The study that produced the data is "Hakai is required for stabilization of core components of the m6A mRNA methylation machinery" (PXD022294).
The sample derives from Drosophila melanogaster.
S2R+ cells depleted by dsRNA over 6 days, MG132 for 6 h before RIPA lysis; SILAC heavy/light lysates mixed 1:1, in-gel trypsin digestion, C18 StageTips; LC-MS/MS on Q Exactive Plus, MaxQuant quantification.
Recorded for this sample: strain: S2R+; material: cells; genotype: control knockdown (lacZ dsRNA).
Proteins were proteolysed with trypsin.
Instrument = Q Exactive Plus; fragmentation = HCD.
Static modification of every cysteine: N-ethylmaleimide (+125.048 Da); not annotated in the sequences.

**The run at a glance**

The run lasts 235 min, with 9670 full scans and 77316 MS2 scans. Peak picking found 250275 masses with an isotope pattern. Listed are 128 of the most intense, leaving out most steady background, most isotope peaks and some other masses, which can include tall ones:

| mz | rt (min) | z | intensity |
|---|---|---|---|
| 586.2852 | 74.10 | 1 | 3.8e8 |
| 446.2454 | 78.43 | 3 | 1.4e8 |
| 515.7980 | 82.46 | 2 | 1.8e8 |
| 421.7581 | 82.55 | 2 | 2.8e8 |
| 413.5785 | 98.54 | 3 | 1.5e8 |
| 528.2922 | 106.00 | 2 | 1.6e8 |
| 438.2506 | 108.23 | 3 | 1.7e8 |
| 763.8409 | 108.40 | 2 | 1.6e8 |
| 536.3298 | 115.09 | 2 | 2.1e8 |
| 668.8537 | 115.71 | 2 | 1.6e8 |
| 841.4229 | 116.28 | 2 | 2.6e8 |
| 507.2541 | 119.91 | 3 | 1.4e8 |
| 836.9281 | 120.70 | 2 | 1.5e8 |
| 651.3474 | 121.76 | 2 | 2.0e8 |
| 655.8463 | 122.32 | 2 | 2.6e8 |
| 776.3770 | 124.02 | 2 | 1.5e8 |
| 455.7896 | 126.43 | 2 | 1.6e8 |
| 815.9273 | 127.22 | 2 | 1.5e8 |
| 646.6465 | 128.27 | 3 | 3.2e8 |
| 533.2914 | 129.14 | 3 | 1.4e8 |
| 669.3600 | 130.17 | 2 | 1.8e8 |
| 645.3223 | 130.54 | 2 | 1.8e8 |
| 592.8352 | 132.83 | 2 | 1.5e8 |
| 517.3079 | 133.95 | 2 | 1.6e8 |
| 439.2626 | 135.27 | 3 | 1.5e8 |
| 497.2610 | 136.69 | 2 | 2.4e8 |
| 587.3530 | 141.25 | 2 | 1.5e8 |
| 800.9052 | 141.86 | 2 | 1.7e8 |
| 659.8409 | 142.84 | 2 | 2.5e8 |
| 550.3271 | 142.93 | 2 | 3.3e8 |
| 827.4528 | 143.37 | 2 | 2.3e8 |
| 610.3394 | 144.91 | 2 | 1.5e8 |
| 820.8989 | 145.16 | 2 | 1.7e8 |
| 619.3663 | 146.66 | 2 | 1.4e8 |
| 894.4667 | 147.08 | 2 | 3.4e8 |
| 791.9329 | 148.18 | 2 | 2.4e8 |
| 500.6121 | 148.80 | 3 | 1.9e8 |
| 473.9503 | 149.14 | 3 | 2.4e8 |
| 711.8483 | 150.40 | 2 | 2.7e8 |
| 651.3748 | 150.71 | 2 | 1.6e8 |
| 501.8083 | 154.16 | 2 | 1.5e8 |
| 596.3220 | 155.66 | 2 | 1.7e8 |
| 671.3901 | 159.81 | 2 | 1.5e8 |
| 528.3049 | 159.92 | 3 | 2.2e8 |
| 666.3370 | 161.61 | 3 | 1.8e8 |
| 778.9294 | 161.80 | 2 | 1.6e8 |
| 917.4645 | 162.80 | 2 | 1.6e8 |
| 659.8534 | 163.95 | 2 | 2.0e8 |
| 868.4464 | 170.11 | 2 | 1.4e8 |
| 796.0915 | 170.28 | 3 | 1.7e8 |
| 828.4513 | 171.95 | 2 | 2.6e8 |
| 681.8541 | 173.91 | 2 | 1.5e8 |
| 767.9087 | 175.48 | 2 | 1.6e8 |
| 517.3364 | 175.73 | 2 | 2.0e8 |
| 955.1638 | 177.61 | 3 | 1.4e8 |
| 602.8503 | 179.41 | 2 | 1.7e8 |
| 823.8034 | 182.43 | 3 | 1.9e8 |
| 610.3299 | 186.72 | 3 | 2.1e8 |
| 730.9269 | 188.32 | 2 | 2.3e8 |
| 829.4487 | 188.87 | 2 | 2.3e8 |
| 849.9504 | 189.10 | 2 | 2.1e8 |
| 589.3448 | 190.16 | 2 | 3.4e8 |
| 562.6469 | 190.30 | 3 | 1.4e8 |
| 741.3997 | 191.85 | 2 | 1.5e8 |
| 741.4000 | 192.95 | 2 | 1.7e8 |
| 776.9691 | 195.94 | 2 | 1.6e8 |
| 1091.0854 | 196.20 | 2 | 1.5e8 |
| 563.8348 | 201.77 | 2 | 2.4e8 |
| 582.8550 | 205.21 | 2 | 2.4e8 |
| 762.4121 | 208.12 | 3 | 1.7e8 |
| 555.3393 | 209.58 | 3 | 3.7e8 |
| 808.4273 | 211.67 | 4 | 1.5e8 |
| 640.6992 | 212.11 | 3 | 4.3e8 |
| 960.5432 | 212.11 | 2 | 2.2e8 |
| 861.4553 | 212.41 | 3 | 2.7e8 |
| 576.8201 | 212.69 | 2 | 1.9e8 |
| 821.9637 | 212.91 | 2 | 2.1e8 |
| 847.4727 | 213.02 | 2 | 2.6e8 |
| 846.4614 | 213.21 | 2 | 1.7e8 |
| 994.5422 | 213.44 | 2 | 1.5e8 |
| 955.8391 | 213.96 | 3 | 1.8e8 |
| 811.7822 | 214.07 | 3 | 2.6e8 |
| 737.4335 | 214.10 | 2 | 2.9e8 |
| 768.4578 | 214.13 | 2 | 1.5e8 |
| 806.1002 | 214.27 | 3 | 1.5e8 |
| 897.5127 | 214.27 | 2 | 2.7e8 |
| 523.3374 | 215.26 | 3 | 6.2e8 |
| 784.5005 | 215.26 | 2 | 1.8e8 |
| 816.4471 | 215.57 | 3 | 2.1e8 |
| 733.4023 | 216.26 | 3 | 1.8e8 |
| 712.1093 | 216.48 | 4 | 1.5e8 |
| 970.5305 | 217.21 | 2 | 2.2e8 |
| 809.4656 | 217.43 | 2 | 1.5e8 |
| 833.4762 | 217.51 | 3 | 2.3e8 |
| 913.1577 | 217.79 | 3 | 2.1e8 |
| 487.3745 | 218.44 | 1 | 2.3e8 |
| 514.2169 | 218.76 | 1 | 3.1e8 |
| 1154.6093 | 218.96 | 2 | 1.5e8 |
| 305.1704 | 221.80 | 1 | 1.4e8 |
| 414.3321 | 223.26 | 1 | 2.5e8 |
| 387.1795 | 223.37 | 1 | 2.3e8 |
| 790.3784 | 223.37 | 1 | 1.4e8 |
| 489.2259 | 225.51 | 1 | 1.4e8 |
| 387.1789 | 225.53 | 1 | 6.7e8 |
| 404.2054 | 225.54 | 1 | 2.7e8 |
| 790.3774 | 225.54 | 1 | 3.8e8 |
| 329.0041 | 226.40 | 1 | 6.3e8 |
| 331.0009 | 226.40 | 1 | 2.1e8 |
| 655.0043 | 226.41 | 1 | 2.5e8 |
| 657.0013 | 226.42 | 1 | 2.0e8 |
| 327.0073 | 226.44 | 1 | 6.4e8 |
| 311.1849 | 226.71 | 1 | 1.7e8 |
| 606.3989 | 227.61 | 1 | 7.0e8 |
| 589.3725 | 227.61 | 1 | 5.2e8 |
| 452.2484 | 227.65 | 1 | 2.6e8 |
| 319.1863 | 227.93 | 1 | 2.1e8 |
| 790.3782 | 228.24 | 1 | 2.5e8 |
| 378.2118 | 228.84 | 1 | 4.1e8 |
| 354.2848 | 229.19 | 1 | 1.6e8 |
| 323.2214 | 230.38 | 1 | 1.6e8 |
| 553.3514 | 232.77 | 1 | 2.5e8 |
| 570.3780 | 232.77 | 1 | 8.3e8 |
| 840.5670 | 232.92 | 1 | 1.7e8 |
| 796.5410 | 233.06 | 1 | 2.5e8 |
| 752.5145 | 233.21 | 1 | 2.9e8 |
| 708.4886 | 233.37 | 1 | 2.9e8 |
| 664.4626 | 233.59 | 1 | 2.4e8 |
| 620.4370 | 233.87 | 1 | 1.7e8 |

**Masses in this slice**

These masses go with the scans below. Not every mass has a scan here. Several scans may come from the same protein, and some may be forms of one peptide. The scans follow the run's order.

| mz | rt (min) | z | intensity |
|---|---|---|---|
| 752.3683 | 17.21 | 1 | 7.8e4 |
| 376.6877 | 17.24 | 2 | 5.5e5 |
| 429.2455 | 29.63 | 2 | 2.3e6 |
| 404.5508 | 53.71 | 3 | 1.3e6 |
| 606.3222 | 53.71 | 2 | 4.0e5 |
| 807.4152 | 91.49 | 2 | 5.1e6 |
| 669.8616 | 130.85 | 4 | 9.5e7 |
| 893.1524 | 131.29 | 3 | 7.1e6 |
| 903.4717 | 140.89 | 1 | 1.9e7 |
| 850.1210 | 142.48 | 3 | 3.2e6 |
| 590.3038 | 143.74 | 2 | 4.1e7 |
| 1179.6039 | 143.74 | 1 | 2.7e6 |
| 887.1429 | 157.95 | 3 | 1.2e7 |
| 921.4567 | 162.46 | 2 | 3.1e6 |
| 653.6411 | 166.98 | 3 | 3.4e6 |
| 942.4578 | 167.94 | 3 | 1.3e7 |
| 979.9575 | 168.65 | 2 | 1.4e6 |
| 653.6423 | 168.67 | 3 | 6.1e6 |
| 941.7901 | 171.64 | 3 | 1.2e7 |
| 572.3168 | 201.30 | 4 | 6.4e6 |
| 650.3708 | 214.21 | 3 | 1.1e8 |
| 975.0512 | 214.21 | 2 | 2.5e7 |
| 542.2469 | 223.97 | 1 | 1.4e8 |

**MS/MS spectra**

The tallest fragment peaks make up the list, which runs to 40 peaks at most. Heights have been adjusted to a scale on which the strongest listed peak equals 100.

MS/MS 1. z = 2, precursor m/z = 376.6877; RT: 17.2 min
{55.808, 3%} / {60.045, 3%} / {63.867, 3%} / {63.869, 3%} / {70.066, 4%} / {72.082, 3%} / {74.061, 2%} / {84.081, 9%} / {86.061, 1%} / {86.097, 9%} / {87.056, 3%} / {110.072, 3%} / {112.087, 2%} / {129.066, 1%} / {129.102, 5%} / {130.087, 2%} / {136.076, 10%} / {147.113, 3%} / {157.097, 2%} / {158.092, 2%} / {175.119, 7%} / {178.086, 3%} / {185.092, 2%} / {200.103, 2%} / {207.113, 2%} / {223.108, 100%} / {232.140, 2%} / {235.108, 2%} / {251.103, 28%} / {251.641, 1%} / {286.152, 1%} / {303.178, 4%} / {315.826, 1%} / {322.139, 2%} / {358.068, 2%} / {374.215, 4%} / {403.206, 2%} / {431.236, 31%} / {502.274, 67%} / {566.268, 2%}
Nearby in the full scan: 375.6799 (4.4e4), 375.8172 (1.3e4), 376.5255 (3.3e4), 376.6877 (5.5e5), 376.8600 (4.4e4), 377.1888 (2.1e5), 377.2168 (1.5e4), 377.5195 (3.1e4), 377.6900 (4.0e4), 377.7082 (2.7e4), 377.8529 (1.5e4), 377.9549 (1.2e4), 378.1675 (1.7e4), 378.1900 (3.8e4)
Peak labels: 175.119 -> y1; 232.140 -> y2; 303.178 -> y3; 374.215 -> y4; 431.236 -> y5; 502.274 -> y6; 251.641 -> y6²⁺; 251.103 -> b2; 322.139 -> b3; 158.092 -> y1-NH3; 286.152 -> y3-NH3; 60.045 -> a1; 223.108 -> a2; 129.066 -> int AG; 200.103 -> int AGA; 207.113 -> int YA-CO; 235.108 -> int YA; 112.087 -> imm R-NH3; 136.076 -> imm Y
Candidate peptides:
1. SYAGAAGR (confident, 99%)

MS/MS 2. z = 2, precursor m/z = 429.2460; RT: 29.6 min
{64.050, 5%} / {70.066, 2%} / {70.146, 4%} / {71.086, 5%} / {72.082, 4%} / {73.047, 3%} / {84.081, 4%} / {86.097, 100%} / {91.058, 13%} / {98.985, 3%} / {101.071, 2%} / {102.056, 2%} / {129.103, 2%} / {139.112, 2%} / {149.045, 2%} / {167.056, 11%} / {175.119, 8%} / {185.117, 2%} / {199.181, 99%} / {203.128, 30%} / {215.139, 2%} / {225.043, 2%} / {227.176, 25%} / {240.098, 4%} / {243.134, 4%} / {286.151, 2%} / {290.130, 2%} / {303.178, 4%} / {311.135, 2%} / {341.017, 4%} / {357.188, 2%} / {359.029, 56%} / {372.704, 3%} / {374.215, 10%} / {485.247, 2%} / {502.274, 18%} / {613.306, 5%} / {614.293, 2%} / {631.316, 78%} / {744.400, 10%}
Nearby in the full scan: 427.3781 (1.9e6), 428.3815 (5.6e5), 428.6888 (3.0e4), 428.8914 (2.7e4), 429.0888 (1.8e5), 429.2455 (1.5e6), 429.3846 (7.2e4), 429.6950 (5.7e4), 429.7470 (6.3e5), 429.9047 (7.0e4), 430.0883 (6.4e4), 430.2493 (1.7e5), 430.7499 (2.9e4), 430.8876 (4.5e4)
Peak labels: 175.119 -> y1; 303.178 -> y2; 374.215 -> y3; 502.274 -> y4; 631.316 -> y5; 744.400 -> y6; 372.704 -> y6²⁺; 227.176 -> b2; 286.151 -> y2-NH3; 357.188 -> y3-NH3; 485.247 -> y4-NH3; 613.306 -> y5-H2O; 614.293 -> y5-NH3; 199.181 -> a2; 215.139 -> int IE-CO; 243.134 -> int IE; 86.097 -> imm L/I; 101.071 -> imm Q; 102.056 -> imm E
Candidate peptides:
1. LIEQAQR (confident, 98%)

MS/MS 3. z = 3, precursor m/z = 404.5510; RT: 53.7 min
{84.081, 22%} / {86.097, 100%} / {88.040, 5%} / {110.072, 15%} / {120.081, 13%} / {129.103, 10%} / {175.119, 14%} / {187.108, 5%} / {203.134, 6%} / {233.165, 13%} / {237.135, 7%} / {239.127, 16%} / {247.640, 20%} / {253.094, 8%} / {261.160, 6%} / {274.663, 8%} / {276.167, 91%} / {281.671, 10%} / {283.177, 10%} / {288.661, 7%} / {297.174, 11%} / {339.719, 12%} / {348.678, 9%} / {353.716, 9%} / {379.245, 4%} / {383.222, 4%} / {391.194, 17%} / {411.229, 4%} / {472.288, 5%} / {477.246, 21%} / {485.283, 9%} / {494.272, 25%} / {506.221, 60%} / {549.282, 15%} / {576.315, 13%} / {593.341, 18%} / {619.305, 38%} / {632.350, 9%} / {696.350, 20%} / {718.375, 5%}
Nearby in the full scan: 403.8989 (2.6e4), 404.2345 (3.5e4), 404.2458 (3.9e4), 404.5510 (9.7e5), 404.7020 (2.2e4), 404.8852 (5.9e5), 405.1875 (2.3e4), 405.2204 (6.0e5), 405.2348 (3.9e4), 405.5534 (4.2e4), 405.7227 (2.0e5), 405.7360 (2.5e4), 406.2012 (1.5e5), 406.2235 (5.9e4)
Peak labels: 175.119 -> y1; 276.167 -> y2; 391.194 -> y3; 506.221 -> y4; 619.305 -> y5; 718.375 -> y6; 379.245 -> b3; 494.272 -> b4; 247.640 -> b4²⁺; 593.341 -> b5; 297.174 -> b5²⁺; 353.716 -> b6²⁺; 411.229 -> b7²⁺; 477.246 -> b4-NH3; 239.127 -> b4-NH3²⁺; 576.315 -> b5-NH3; 288.661 -> b5-NH3²⁺; 253.094 -> int HD; 84.081 -> imm K-NH3; 86.097 -> imm L/I; 88.040 -> imm D; 110.072 -> imm H
Candidate peptides:
1. KLHDVLDDTR (confident, 99%)

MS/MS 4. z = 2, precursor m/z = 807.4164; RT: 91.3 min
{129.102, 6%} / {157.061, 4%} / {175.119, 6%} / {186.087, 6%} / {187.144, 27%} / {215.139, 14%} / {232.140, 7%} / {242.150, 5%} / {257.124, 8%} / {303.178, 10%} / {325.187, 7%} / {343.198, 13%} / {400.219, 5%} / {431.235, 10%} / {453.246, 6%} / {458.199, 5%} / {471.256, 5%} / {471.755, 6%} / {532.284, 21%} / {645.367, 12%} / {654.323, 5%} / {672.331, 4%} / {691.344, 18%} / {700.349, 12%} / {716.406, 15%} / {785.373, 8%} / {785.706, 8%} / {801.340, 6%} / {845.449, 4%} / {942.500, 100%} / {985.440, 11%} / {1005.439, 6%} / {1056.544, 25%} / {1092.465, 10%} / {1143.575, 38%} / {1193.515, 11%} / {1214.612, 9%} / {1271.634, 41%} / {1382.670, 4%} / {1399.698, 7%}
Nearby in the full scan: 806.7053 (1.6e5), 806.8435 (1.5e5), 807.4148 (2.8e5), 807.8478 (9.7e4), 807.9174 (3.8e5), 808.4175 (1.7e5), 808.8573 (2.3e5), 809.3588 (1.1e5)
Peak labels: 175.119 -> y1; 232.140 -> y2; 303.178 -> y3; 431.235 -> y4; 532.284 -> y5; 645.367 -> y6; 716.406 -> y7; 845.449 -> y8; 942.500 -> y9; 471.755 -> y9²⁺; 1056.544 -> y10; 1143.575 -> y11; 1214.612 -> y12; 1271.634 -> y13; 1399.698 -> y14; 700.349 -> y14²⁺; 215.139 -> b2; 343.198 -> b3; 400.219 -> b4; 471.256 -> b5; 672.331 -> b7; 691.344 -> y14-H2O²⁺; 325.187 -> b3-H2O; 453.246 -> b5-H2O; 654.323 -> b7-H2O; 187.144 -> a2; 186.087 -> int QG; 242.150 -> int LQ; 257.124 -> int QGA
Candidate peptides:
1. TLQGASNPEALTQAGR (confident, 99%)

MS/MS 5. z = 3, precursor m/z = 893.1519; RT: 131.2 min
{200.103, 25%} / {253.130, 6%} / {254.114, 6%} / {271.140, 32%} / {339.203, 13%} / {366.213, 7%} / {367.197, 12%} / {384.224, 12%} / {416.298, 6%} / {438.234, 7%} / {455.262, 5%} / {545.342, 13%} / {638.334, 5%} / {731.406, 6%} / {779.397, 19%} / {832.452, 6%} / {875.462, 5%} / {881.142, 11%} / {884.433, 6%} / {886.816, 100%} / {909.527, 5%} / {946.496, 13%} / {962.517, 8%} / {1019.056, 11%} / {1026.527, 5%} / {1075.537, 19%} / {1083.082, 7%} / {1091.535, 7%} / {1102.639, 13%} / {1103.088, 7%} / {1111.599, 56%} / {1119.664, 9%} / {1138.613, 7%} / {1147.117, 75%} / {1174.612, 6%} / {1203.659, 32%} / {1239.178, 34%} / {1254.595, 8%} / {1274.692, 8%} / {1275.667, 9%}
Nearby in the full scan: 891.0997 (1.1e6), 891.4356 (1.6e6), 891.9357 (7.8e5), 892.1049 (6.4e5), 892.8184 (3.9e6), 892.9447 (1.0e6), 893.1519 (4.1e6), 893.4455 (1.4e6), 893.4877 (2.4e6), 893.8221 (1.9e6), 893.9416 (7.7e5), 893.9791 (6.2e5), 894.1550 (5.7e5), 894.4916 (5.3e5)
Peak labels: 416.298 -> y3; 545.342 -> y4; 731.406 -> y6; 832.452 -> y7; 946.496 -> y8; 1075.537 -> y9; 1174.612 -> y10; 638.334 -> y11²⁺; 779.397 -> y14²⁺; 962.517 -> y17²⁺; 1019.056 -> y18²⁺; 1083.082 -> y19²⁺; 1111.599 -> y20²⁺; 1147.117 -> y21²⁺; 1203.659 -> y22²⁺; 1239.178 -> y23²⁺; 1274.692 -> y24²⁺; 200.103 -> b2; 271.140 -> b3; 384.224 -> b4; 455.262 -> b5; 909.527 -> b9; 1119.664 -> b11; 875.462 -> y16-H2O²⁺; 1103.088 -> y20-NH3²⁺; 1138.613 -> y21-NH3²⁺; 253.130 -> b3-H2O; 254.114 -> b3-NH3; 367.197 -> b4-NH3; 438.234 -> b5-NH3; 1102.639 -> b11-NH3; 886.816 -> prec-H2O³⁺
Candidate peptides:
1. QAAIAGQLRPLPGQTVENTADELRK isolated at M+1 (confident, 99%)

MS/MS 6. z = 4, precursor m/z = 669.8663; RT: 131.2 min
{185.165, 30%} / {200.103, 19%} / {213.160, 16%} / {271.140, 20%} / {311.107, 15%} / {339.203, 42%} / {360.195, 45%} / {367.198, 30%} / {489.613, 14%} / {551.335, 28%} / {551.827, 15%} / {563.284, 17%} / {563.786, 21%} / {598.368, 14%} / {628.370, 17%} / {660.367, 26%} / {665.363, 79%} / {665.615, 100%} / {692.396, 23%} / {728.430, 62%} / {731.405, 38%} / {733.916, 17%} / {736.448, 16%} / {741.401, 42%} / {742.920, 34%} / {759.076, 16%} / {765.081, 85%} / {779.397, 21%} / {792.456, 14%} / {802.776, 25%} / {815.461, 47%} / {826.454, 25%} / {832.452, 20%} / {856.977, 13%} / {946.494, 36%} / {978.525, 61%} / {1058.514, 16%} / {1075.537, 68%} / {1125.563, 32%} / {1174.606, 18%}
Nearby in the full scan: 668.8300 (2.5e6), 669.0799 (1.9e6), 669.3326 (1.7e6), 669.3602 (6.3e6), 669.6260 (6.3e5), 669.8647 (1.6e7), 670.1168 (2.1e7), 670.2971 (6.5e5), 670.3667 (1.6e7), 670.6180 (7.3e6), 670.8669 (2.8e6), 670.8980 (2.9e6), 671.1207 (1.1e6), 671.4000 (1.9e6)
Peak labels: 660.367 -> y5; 731.405 -> y6; 832.452 -> y7; 946.494 -> y8; 1075.537 -> y9; 1174.606 -> y10; 779.397 -> y14²⁺; 741.401 -> y20³⁺; 765.081 -> y21³⁺; 802.776 -> y22³⁺; 826.454 -> y23³⁺; 200.103 -> b2; 271.140 -> b3; 1058.514 -> y9-NH3; 367.198 -> b4-NH3; 551.335 -> b11-H2O²⁺; 551.827 -> b11-NH3²⁺; 628.370 -> b13-H2O²⁺; 692.396 -> b14-H2O²⁺; 742.920 -> b15-H2O²⁺; 792.456 -> b16-H2O²⁺; 856.977 -> b17-H2O²⁺; 665.363 -> prec-H2O⁴⁺; 665.615 -> prec-NH3⁴⁺
Candidate peptides:
1. QAAIAGQLRPLPGQTVENTADELRK (fairly confident, 90%)

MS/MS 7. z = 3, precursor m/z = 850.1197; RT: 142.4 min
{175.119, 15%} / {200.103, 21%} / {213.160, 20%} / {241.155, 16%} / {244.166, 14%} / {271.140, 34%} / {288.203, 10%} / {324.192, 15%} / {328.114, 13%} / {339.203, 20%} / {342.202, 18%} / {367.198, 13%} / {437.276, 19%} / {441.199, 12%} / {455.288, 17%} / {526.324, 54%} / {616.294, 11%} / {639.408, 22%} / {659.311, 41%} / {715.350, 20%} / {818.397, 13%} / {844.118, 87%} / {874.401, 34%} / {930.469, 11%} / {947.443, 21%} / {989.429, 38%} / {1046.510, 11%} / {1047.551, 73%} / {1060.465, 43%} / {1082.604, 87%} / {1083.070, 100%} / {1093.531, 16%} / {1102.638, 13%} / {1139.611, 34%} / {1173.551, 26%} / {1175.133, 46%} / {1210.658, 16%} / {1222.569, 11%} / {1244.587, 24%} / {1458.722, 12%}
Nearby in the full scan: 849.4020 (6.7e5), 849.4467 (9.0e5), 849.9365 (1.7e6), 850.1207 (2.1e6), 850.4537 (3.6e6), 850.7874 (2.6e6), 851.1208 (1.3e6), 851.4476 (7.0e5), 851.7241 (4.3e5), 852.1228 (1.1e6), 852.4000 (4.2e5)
Relative to scan 6, this peptide measures about 128.10 Da lighter. The peaks in common include scan 6's b2 and b3. Shifted by that mass, divided by the ion's charge: scan 6's y8 to 818.397 (y7 here), y9 to 947.443 (y8 here), y10 to 1046.510 (y9 here), y14²⁺ to 715.350 (y13²⁺ here).
Peak labels: 175.119 -> y1; 288.203 -> y2; 818.397 -> y7; 947.443 -> y8; 1046.510 -> y9; 715.350 -> y13²⁺; 1047.551 -> y19²⁺; 1083.070 -> y20²⁺; 1139.611 -> y21²⁺; 1175.133 -> y22²⁺; 1210.658 -> y23²⁺; 200.103 -> b2; 271.140 -> b3; 367.198 -> b4-NH3; 1102.638 -> b11-NH3; 844.118 -> prec-H2O³⁺
Candidate peptides:
1. QAAIAGQLRPLPGQTVENTADELR (fairly confident, 90%)

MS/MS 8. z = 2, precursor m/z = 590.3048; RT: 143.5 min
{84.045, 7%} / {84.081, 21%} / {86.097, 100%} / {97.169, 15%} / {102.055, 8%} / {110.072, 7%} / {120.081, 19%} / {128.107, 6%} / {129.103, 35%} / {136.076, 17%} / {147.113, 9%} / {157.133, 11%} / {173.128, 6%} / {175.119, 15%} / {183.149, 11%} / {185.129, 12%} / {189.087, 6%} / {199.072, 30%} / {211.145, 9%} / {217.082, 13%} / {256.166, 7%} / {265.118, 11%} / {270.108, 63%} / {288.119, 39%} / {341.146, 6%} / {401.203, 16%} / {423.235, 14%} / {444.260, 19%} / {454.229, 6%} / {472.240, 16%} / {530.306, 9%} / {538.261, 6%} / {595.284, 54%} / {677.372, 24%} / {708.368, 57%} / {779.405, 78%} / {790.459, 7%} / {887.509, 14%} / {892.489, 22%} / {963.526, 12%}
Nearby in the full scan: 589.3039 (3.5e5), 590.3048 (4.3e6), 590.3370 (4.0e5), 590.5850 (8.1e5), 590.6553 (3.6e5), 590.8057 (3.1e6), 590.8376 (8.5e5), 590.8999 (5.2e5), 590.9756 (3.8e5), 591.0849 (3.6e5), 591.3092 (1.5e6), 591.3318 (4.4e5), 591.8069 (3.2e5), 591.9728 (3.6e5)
Peak labels: 175.119 -> y1; 423.235 -> y3; 538.261 -> y4; 595.284 -> y5; 708.368 -> y6; 779.405 -> y7; 892.489 -> y8; 963.526 -> y9; 217.082 -> b2; 288.119 -> b3; 401.203 -> b4; 472.240 -> b5; 199.072 -> b2-H2O; 270.108 -> b3-H2O; 454.229 -> b5-H2O; 189.087 -> a2; 157.133 -> int AL-CO; 185.129 -> int AL; 256.166 -> int ALA; 86.097 -> imm L/I; 120.081 -> imm F
Candidate peptides:
1. DTALALGDFTR (confident, 99%)

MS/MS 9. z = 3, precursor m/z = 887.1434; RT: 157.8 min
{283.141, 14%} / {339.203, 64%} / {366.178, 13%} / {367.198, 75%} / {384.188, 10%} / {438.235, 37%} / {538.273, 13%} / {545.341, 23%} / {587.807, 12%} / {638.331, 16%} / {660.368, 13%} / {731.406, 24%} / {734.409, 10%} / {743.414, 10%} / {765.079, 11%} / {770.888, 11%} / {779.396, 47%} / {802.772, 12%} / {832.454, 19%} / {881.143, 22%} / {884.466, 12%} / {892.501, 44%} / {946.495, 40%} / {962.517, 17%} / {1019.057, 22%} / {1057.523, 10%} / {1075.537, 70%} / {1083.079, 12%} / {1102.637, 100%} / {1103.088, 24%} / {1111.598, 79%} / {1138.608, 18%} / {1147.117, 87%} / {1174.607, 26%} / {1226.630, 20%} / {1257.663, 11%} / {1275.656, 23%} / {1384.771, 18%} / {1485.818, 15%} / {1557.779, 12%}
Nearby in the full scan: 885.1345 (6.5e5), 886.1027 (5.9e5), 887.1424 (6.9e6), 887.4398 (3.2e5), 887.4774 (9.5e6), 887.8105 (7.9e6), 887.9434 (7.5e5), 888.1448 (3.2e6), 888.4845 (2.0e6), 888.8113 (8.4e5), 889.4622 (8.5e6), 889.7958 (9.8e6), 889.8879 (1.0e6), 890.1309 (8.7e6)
Compared with scan 6, this peptide measures about 17.03 Da lighter. The peaks in common include scan 6's y5, y6, y7, y8, y9, y10, y14²⁺ and y22³⁺.
Peak labels: 545.341 -> y4; 660.368 -> y5; 731.406 -> y6; 832.454 -> y7; 946.495 -> y8; 1075.537 -> y9; 538.273 -> y9²⁺; 1174.607 -> y10; 587.807 -> y10²⁺; 1275.656 -> y11; 638.331 -> y11²⁺; 1557.779 -> y14; 779.396 -> y14²⁺; 884.466 -> y16²⁺; 962.517 -> y17²⁺; 1019.057 -> y18²⁺; 1083.079 -> y19²⁺; 1111.598 -> y20²⁺; 1147.117 -> y21²⁺; 802.772 -> y22³⁺; 367.198 -> b4; 438.235 -> b5; 892.501 -> b9; 1102.637 -> b11; 1384.771 -> b14; 1485.818 -> b15; 743.414 -> b15²⁺; 1057.523 -> y9-H2O; 770.888 -> y14-NH3²⁺; 1103.088 -> y20-NH3²⁺; 1138.608 -> y21-NH3²⁺; 734.409 -> b15-H2O²⁺; 339.203 -> a4; 881.143 -> prec-H2O³⁺; 283.141 -> int PGQ; 384.188 -> int PGQT
Candidate peptides:
1. [Gln->pyro-Glu]-QAAIAGQLRPLPGQTVENTADELRK (confident, 99%)

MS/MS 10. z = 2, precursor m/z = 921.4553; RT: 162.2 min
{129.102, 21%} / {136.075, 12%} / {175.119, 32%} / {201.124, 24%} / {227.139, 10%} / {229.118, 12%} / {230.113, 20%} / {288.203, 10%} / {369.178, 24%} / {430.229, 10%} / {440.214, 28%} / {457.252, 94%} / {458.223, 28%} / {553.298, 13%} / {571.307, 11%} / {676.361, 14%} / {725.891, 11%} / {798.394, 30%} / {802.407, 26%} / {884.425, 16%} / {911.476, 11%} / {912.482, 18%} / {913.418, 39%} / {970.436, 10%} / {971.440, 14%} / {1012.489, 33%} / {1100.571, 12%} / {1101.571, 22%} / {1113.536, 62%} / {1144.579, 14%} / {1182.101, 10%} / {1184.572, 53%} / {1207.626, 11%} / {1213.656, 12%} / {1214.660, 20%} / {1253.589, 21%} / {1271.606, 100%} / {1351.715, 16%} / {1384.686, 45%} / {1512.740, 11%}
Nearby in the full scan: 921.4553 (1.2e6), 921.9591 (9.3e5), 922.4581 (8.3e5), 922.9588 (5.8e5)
Peak labels: 175.119 -> y1; 457.252 -> y4; 798.394 -> y6; 913.418 -> y7; 1012.489 -> y8; 1113.536 -> y9; 1184.572 -> y10; 1271.606 -> y11; 1384.686 -> y12; 1512.740 -> y14; 229.118 -> b2; 458.223 -> b5; 571.307 -> b6; 1253.589 -> y11-H2O; 369.178 -> b4-H2O; 440.214 -> b5-H2O; 553.298 -> b6-H2O; 911.476 -> b10-H2O; 201.124 -> a2; 430.229 -> a5; 230.113 -> int TGA
Candidate peptides:
1. EVTGALSATVDCIPGQR (confident, 99%)

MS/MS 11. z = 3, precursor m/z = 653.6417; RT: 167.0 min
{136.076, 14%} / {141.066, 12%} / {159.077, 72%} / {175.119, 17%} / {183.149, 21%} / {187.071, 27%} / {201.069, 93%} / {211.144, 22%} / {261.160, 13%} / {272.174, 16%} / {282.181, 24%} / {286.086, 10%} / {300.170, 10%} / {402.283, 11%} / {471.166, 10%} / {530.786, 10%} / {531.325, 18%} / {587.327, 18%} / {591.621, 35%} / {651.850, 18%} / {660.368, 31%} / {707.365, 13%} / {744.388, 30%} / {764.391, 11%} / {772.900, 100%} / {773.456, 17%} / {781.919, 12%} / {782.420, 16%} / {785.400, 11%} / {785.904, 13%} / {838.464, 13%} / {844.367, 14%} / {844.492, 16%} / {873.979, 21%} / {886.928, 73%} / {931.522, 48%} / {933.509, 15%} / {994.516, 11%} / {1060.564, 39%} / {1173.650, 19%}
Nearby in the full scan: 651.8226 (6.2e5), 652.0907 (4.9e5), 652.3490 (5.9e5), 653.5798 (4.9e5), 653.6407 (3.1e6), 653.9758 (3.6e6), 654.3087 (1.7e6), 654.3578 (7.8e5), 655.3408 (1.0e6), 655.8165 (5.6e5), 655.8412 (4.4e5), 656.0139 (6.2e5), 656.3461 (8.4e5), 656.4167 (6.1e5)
Peak labels: 402.283 -> y3; 531.325 -> y4; 660.368 -> y5; 773.456 -> y6; 844.492 -> y7; 931.522 -> y8; 1060.564 -> y9; 530.786 -> y9²⁺; 1173.650 -> y10; 587.327 -> y10²⁺; 651.850 -> y11²⁺; 744.388 -> y13²⁺; 772.900 -> y14²⁺; 886.928 -> y15²⁺; 591.621 -> y15³⁺; 187.071 -> b2; 707.365 -> y12-NH3²⁺; 764.391 -> y14-NH3²⁺; 159.077 -> a2; 286.086 -> int CG; 471.166 -> int CGGQ
Candidate peptides:
1. DACGGQELESALEEVRK (confident, 99%)

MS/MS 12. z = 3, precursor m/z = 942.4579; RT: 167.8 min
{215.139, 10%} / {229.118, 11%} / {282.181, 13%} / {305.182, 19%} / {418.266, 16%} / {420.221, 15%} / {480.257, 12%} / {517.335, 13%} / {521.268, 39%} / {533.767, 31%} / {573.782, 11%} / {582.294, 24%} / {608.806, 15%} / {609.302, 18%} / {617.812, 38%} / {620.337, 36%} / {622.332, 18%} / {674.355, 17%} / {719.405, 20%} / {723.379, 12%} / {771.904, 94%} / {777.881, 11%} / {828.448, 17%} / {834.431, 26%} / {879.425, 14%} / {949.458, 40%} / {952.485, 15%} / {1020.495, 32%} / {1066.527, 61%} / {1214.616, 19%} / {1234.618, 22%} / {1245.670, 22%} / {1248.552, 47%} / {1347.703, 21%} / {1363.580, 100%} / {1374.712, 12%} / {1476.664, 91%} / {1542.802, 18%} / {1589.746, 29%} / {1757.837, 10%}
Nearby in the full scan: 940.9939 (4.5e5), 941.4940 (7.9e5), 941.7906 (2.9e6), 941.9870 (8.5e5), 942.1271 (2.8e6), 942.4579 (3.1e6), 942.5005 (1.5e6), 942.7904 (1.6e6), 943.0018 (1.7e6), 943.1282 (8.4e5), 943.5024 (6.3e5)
Peak labels: 420.221 -> y4; 521.268 -> y5; 620.337 -> y6; 719.405 -> y7; 834.431 -> y8; 949.458 -> y9; 1020.495 -> y10; 1248.552 -> y11; 1363.580 -> y12; 1476.664 -> y13; 1589.746 -> y14; 1757.837 -> y16; 879.425 -> y16²⁺; 480.257 -> b5; 622.332 -> b7; 723.379 -> b8; 952.485 -> b10; 1066.527 -> b11; 533.767 -> b11²⁺; 582.294 -> b12²⁺; 1234.618 -> b13; 617.812 -> b13²⁺; 1347.703 -> b14; 674.355 -> b14²⁺; 573.782 -> b12-NH3²⁺; 608.806 -> b13-H2O²⁺; 609.302 -> b13-NH3²⁺; 229.118 -> int ID; 282.181 -> int PAI
Candidate peptides:
1. SVHGVAATTQNPAIIDCADDVVTSSAR isolated at M+2 (confident, 99%)

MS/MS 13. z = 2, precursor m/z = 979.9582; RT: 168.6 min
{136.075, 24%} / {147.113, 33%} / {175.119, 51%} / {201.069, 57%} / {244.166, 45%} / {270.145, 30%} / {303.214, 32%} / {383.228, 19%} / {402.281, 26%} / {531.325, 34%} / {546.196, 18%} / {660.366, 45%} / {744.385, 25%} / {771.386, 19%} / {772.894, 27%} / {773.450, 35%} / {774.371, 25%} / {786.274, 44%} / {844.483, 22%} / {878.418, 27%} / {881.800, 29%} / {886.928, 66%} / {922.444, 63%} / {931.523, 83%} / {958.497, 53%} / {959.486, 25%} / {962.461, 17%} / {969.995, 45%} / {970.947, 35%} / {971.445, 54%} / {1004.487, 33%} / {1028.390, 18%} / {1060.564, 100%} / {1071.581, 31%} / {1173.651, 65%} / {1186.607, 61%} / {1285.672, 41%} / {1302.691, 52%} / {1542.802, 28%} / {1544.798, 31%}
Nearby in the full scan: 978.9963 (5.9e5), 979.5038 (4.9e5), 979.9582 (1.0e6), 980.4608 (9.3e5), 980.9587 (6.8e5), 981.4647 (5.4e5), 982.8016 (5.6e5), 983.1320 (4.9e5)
The same neutral mass as scan 11, in a different charge state, but 2 min later. Shared peaks include that scan's y6, y7, y8, y9, y10, y13²⁺, y14²⁺ and y15²⁺.
Peak labels: 147.113 -> y1; 303.214 -> y2; 402.281 -> y3; 531.325 -> y4; 660.366 -> y5; 773.450 -> y6; 844.483 -> y7; 931.523 -> y8; 1060.564 -> y9; 1173.651 -> y10; 1302.691 -> y11; 744.385 -> y13²⁺; 1544.798 -> y14; 772.894 -> y14²⁺; 886.928 -> y15²⁺; 922.444 -> y16²⁺; 786.274 -> b7; 1028.390 -> b9; 1285.672 -> y11-NH3; 878.418 -> y15-NH3²⁺; 970.947 -> prec-H2O²⁺; 971.445 -> prec-NH3²⁺
Candidate peptides:
1. DACGGQELESALEEVRK (confident, 99%)

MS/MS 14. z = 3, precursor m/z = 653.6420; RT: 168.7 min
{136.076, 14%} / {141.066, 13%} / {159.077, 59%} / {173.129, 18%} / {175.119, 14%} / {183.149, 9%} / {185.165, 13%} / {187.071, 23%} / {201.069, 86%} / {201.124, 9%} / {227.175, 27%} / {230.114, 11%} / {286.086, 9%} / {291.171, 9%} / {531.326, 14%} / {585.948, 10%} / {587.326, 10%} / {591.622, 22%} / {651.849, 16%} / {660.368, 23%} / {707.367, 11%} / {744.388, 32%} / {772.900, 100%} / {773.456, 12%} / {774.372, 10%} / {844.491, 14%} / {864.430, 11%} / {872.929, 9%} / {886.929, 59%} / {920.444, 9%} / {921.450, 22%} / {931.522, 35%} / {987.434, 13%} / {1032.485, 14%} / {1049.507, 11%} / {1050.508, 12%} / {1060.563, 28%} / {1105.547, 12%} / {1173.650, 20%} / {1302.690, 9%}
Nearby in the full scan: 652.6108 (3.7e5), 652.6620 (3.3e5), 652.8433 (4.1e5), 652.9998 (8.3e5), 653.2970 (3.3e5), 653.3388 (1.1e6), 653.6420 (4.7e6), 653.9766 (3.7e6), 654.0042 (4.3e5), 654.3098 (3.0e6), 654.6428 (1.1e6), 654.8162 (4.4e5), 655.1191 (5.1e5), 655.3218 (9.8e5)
The same precursor as scan 11, but 2 min later. Shared peaks include scan 11's y9, y10, y10²⁺, y11²⁺, y13²⁺, y14²⁺, y15²⁺ and y15³⁺.
Peak labels: 531.326 -> y4; 660.368 -> y5; 773.456 -> y6; 844.491 -> y7; 931.522 -> y8; 1060.563 -> y9; 1173.650 -> y10; 587.326 -> y10²⁺; 1302.690 -> y11; 651.849 -> y11²⁺; 744.388 -> y13²⁺; 772.900 -> y14²⁺; 886.929 -> y15²⁺; 591.622 -> y15³⁺; 187.071 -> b2; 707.367 -> y12-NH3²⁺; 159.077 -> a2; 286.086 -> int CG
Candidate peptides:
1. DACGGQELESALEEVRK (confident, 99%)

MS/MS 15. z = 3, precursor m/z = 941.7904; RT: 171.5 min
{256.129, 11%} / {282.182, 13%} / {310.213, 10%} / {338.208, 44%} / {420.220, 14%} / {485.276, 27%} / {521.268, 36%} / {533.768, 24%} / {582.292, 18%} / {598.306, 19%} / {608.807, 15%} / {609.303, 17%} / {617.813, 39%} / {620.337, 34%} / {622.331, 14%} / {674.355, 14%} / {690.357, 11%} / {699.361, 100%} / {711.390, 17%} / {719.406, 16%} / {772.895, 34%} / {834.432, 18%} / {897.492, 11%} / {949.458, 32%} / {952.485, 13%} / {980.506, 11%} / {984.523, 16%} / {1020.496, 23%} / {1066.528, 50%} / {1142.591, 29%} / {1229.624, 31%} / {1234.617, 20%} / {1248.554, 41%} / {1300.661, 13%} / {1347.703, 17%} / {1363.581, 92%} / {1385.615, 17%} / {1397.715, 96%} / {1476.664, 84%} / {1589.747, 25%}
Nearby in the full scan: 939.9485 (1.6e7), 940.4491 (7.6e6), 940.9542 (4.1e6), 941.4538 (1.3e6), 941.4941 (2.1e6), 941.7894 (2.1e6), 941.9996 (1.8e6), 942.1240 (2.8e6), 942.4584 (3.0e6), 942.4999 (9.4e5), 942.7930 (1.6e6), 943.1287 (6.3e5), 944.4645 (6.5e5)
Peak labels: 420.220 -> y4; 521.268 -> y5; 620.337 -> y6; 719.406 -> y7; 834.432 -> y8; 949.458 -> y9; 1020.496 -> y10; 1248.554 -> y11; 1363.581 -> y12; 1476.664 -> y13; 1589.747 -> y14; 622.331 -> b7; 952.485 -> b10; 1066.528 -> b11; 533.768 -> b11²⁺; 582.292 -> b12²⁺; 1234.617 -> b13; 617.813 -> b13²⁺; 1347.703 -> b14; 674.355 -> b14²⁺; 608.807 -> b13-H2O²⁺; 609.303 -> b13-NH3²⁺; 282.182 -> int PAI
Candidate peptides:
1. SVHGVAATTQNPAIIDCADDVVTSSAR (confident, 99%)

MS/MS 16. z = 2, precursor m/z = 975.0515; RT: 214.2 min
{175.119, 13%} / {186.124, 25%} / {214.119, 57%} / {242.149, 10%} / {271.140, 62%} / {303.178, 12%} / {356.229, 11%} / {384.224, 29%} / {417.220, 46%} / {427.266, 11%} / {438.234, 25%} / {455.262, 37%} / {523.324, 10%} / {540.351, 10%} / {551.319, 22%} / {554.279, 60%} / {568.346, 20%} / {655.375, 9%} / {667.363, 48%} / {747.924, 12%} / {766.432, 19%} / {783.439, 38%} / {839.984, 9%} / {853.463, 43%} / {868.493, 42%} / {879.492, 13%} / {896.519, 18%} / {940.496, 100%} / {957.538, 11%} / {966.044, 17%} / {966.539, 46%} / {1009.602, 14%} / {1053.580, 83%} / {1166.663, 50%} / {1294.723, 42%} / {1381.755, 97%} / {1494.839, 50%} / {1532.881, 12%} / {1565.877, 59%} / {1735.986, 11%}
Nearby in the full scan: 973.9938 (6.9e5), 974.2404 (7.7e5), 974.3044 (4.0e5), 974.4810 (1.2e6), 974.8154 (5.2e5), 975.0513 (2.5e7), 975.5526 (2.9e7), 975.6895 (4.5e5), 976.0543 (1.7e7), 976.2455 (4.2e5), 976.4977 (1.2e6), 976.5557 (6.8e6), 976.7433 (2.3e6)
Peak labels: 175.119 -> y1; 303.178 -> y2; 417.220 -> y3; 554.279 -> y4; 667.363 -> y5; 766.432 -> y6; 853.463 -> y7; 940.496 -> y8; 1053.580 -> y9; 1166.663 -> y10; 1294.723 -> y11; 1381.755 -> y12; 1494.839 -> y13; 747.924 -> y13²⁺; 1565.877 -> y14; 839.984 -> y15²⁺; 1735.986 -> y16; 868.493 -> y16²⁺; 214.119 -> b2; 271.140 -> b3; 384.224 -> b4; 455.262 -> b5; 568.346 -> b6; 655.375 -> b7; 783.439 -> b8; 896.519 -> b9; 1009.602 -> b10; 1532.881 -> b15; 438.234 -> b5-NH3; 551.319 -> b6-NH3; 879.492 -> b9-NH3; 186.124 -> a2; 356.229 -> a4; 427.266 -> a5; 540.351 -> a6; 966.044 -> prec-H2O²⁺; 966.539 -> prec-NH3²⁺; 242.149 -> int QL
Candidate peptides:
1. NVGIALSQLLSSVLHNQR (confident, 99%)

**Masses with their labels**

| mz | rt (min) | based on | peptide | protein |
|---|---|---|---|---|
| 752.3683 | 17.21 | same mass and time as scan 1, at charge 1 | SYAGAAGR | rhea |
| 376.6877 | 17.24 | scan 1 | SYAGAAGR | rhea |
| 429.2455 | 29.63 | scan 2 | LIEQAQR | rhea |
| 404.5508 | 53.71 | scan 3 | KLHDVLDDTR | rhea |
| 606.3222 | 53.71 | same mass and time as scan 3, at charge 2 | KLHDVLDDTR | rhea |
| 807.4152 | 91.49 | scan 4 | TLQGASNPEALTQAGR | rhea |
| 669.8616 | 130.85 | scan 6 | QAAIAGQLRPLPGQTVENTADELRK | rhea |
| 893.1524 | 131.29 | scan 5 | QAAIAGQLRPLPGQTVENTADELRK isolated at M+1 | rhea |
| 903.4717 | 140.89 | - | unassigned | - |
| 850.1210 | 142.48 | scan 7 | QAAIAGQLRPLPGQTVENTADELR | rhea |
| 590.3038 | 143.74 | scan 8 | DTALALGDFTR | rhea |
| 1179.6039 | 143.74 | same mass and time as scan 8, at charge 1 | DTALALGDFTR | rhea |
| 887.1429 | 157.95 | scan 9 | [Gln->pyro-Glu]-QAAIAGQLRPLPGQTVENTADELRK | rhea |
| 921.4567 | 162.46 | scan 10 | EVTGALSATVDCIPGQR | rhea |
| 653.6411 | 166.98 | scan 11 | DACGGQELESALEEVRK | rhea |
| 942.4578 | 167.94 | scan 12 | SVHGVAATTQNPAIIDCADDVVTSSAR isolated at M+2 | rhea |
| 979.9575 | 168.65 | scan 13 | DACGGQELESALEEVRK | rhea |
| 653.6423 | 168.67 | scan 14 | DACGGQELESALEEVRK | rhea |
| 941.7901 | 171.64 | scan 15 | SVHGVAATTQNPAIIDCADDVVTSSAR | rhea |
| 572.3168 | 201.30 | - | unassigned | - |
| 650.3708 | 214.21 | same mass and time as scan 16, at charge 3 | NVGIALSQLLSSVLHNQR | rhea |
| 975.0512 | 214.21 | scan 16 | NVGIALSQLLSSVLHNQR | rhea |
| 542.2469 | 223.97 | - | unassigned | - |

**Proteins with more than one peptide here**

- Scans 1, 2, 3, 4, 5, 6, 7, 8, 9, 10, 11, 12, 13, 14, 15 and 16: 11 peptides of Rhea, isoform B (rhea, Q9VSL8). These scans cover residues 1061-1111 and 1115-1218 of its 2836 residues.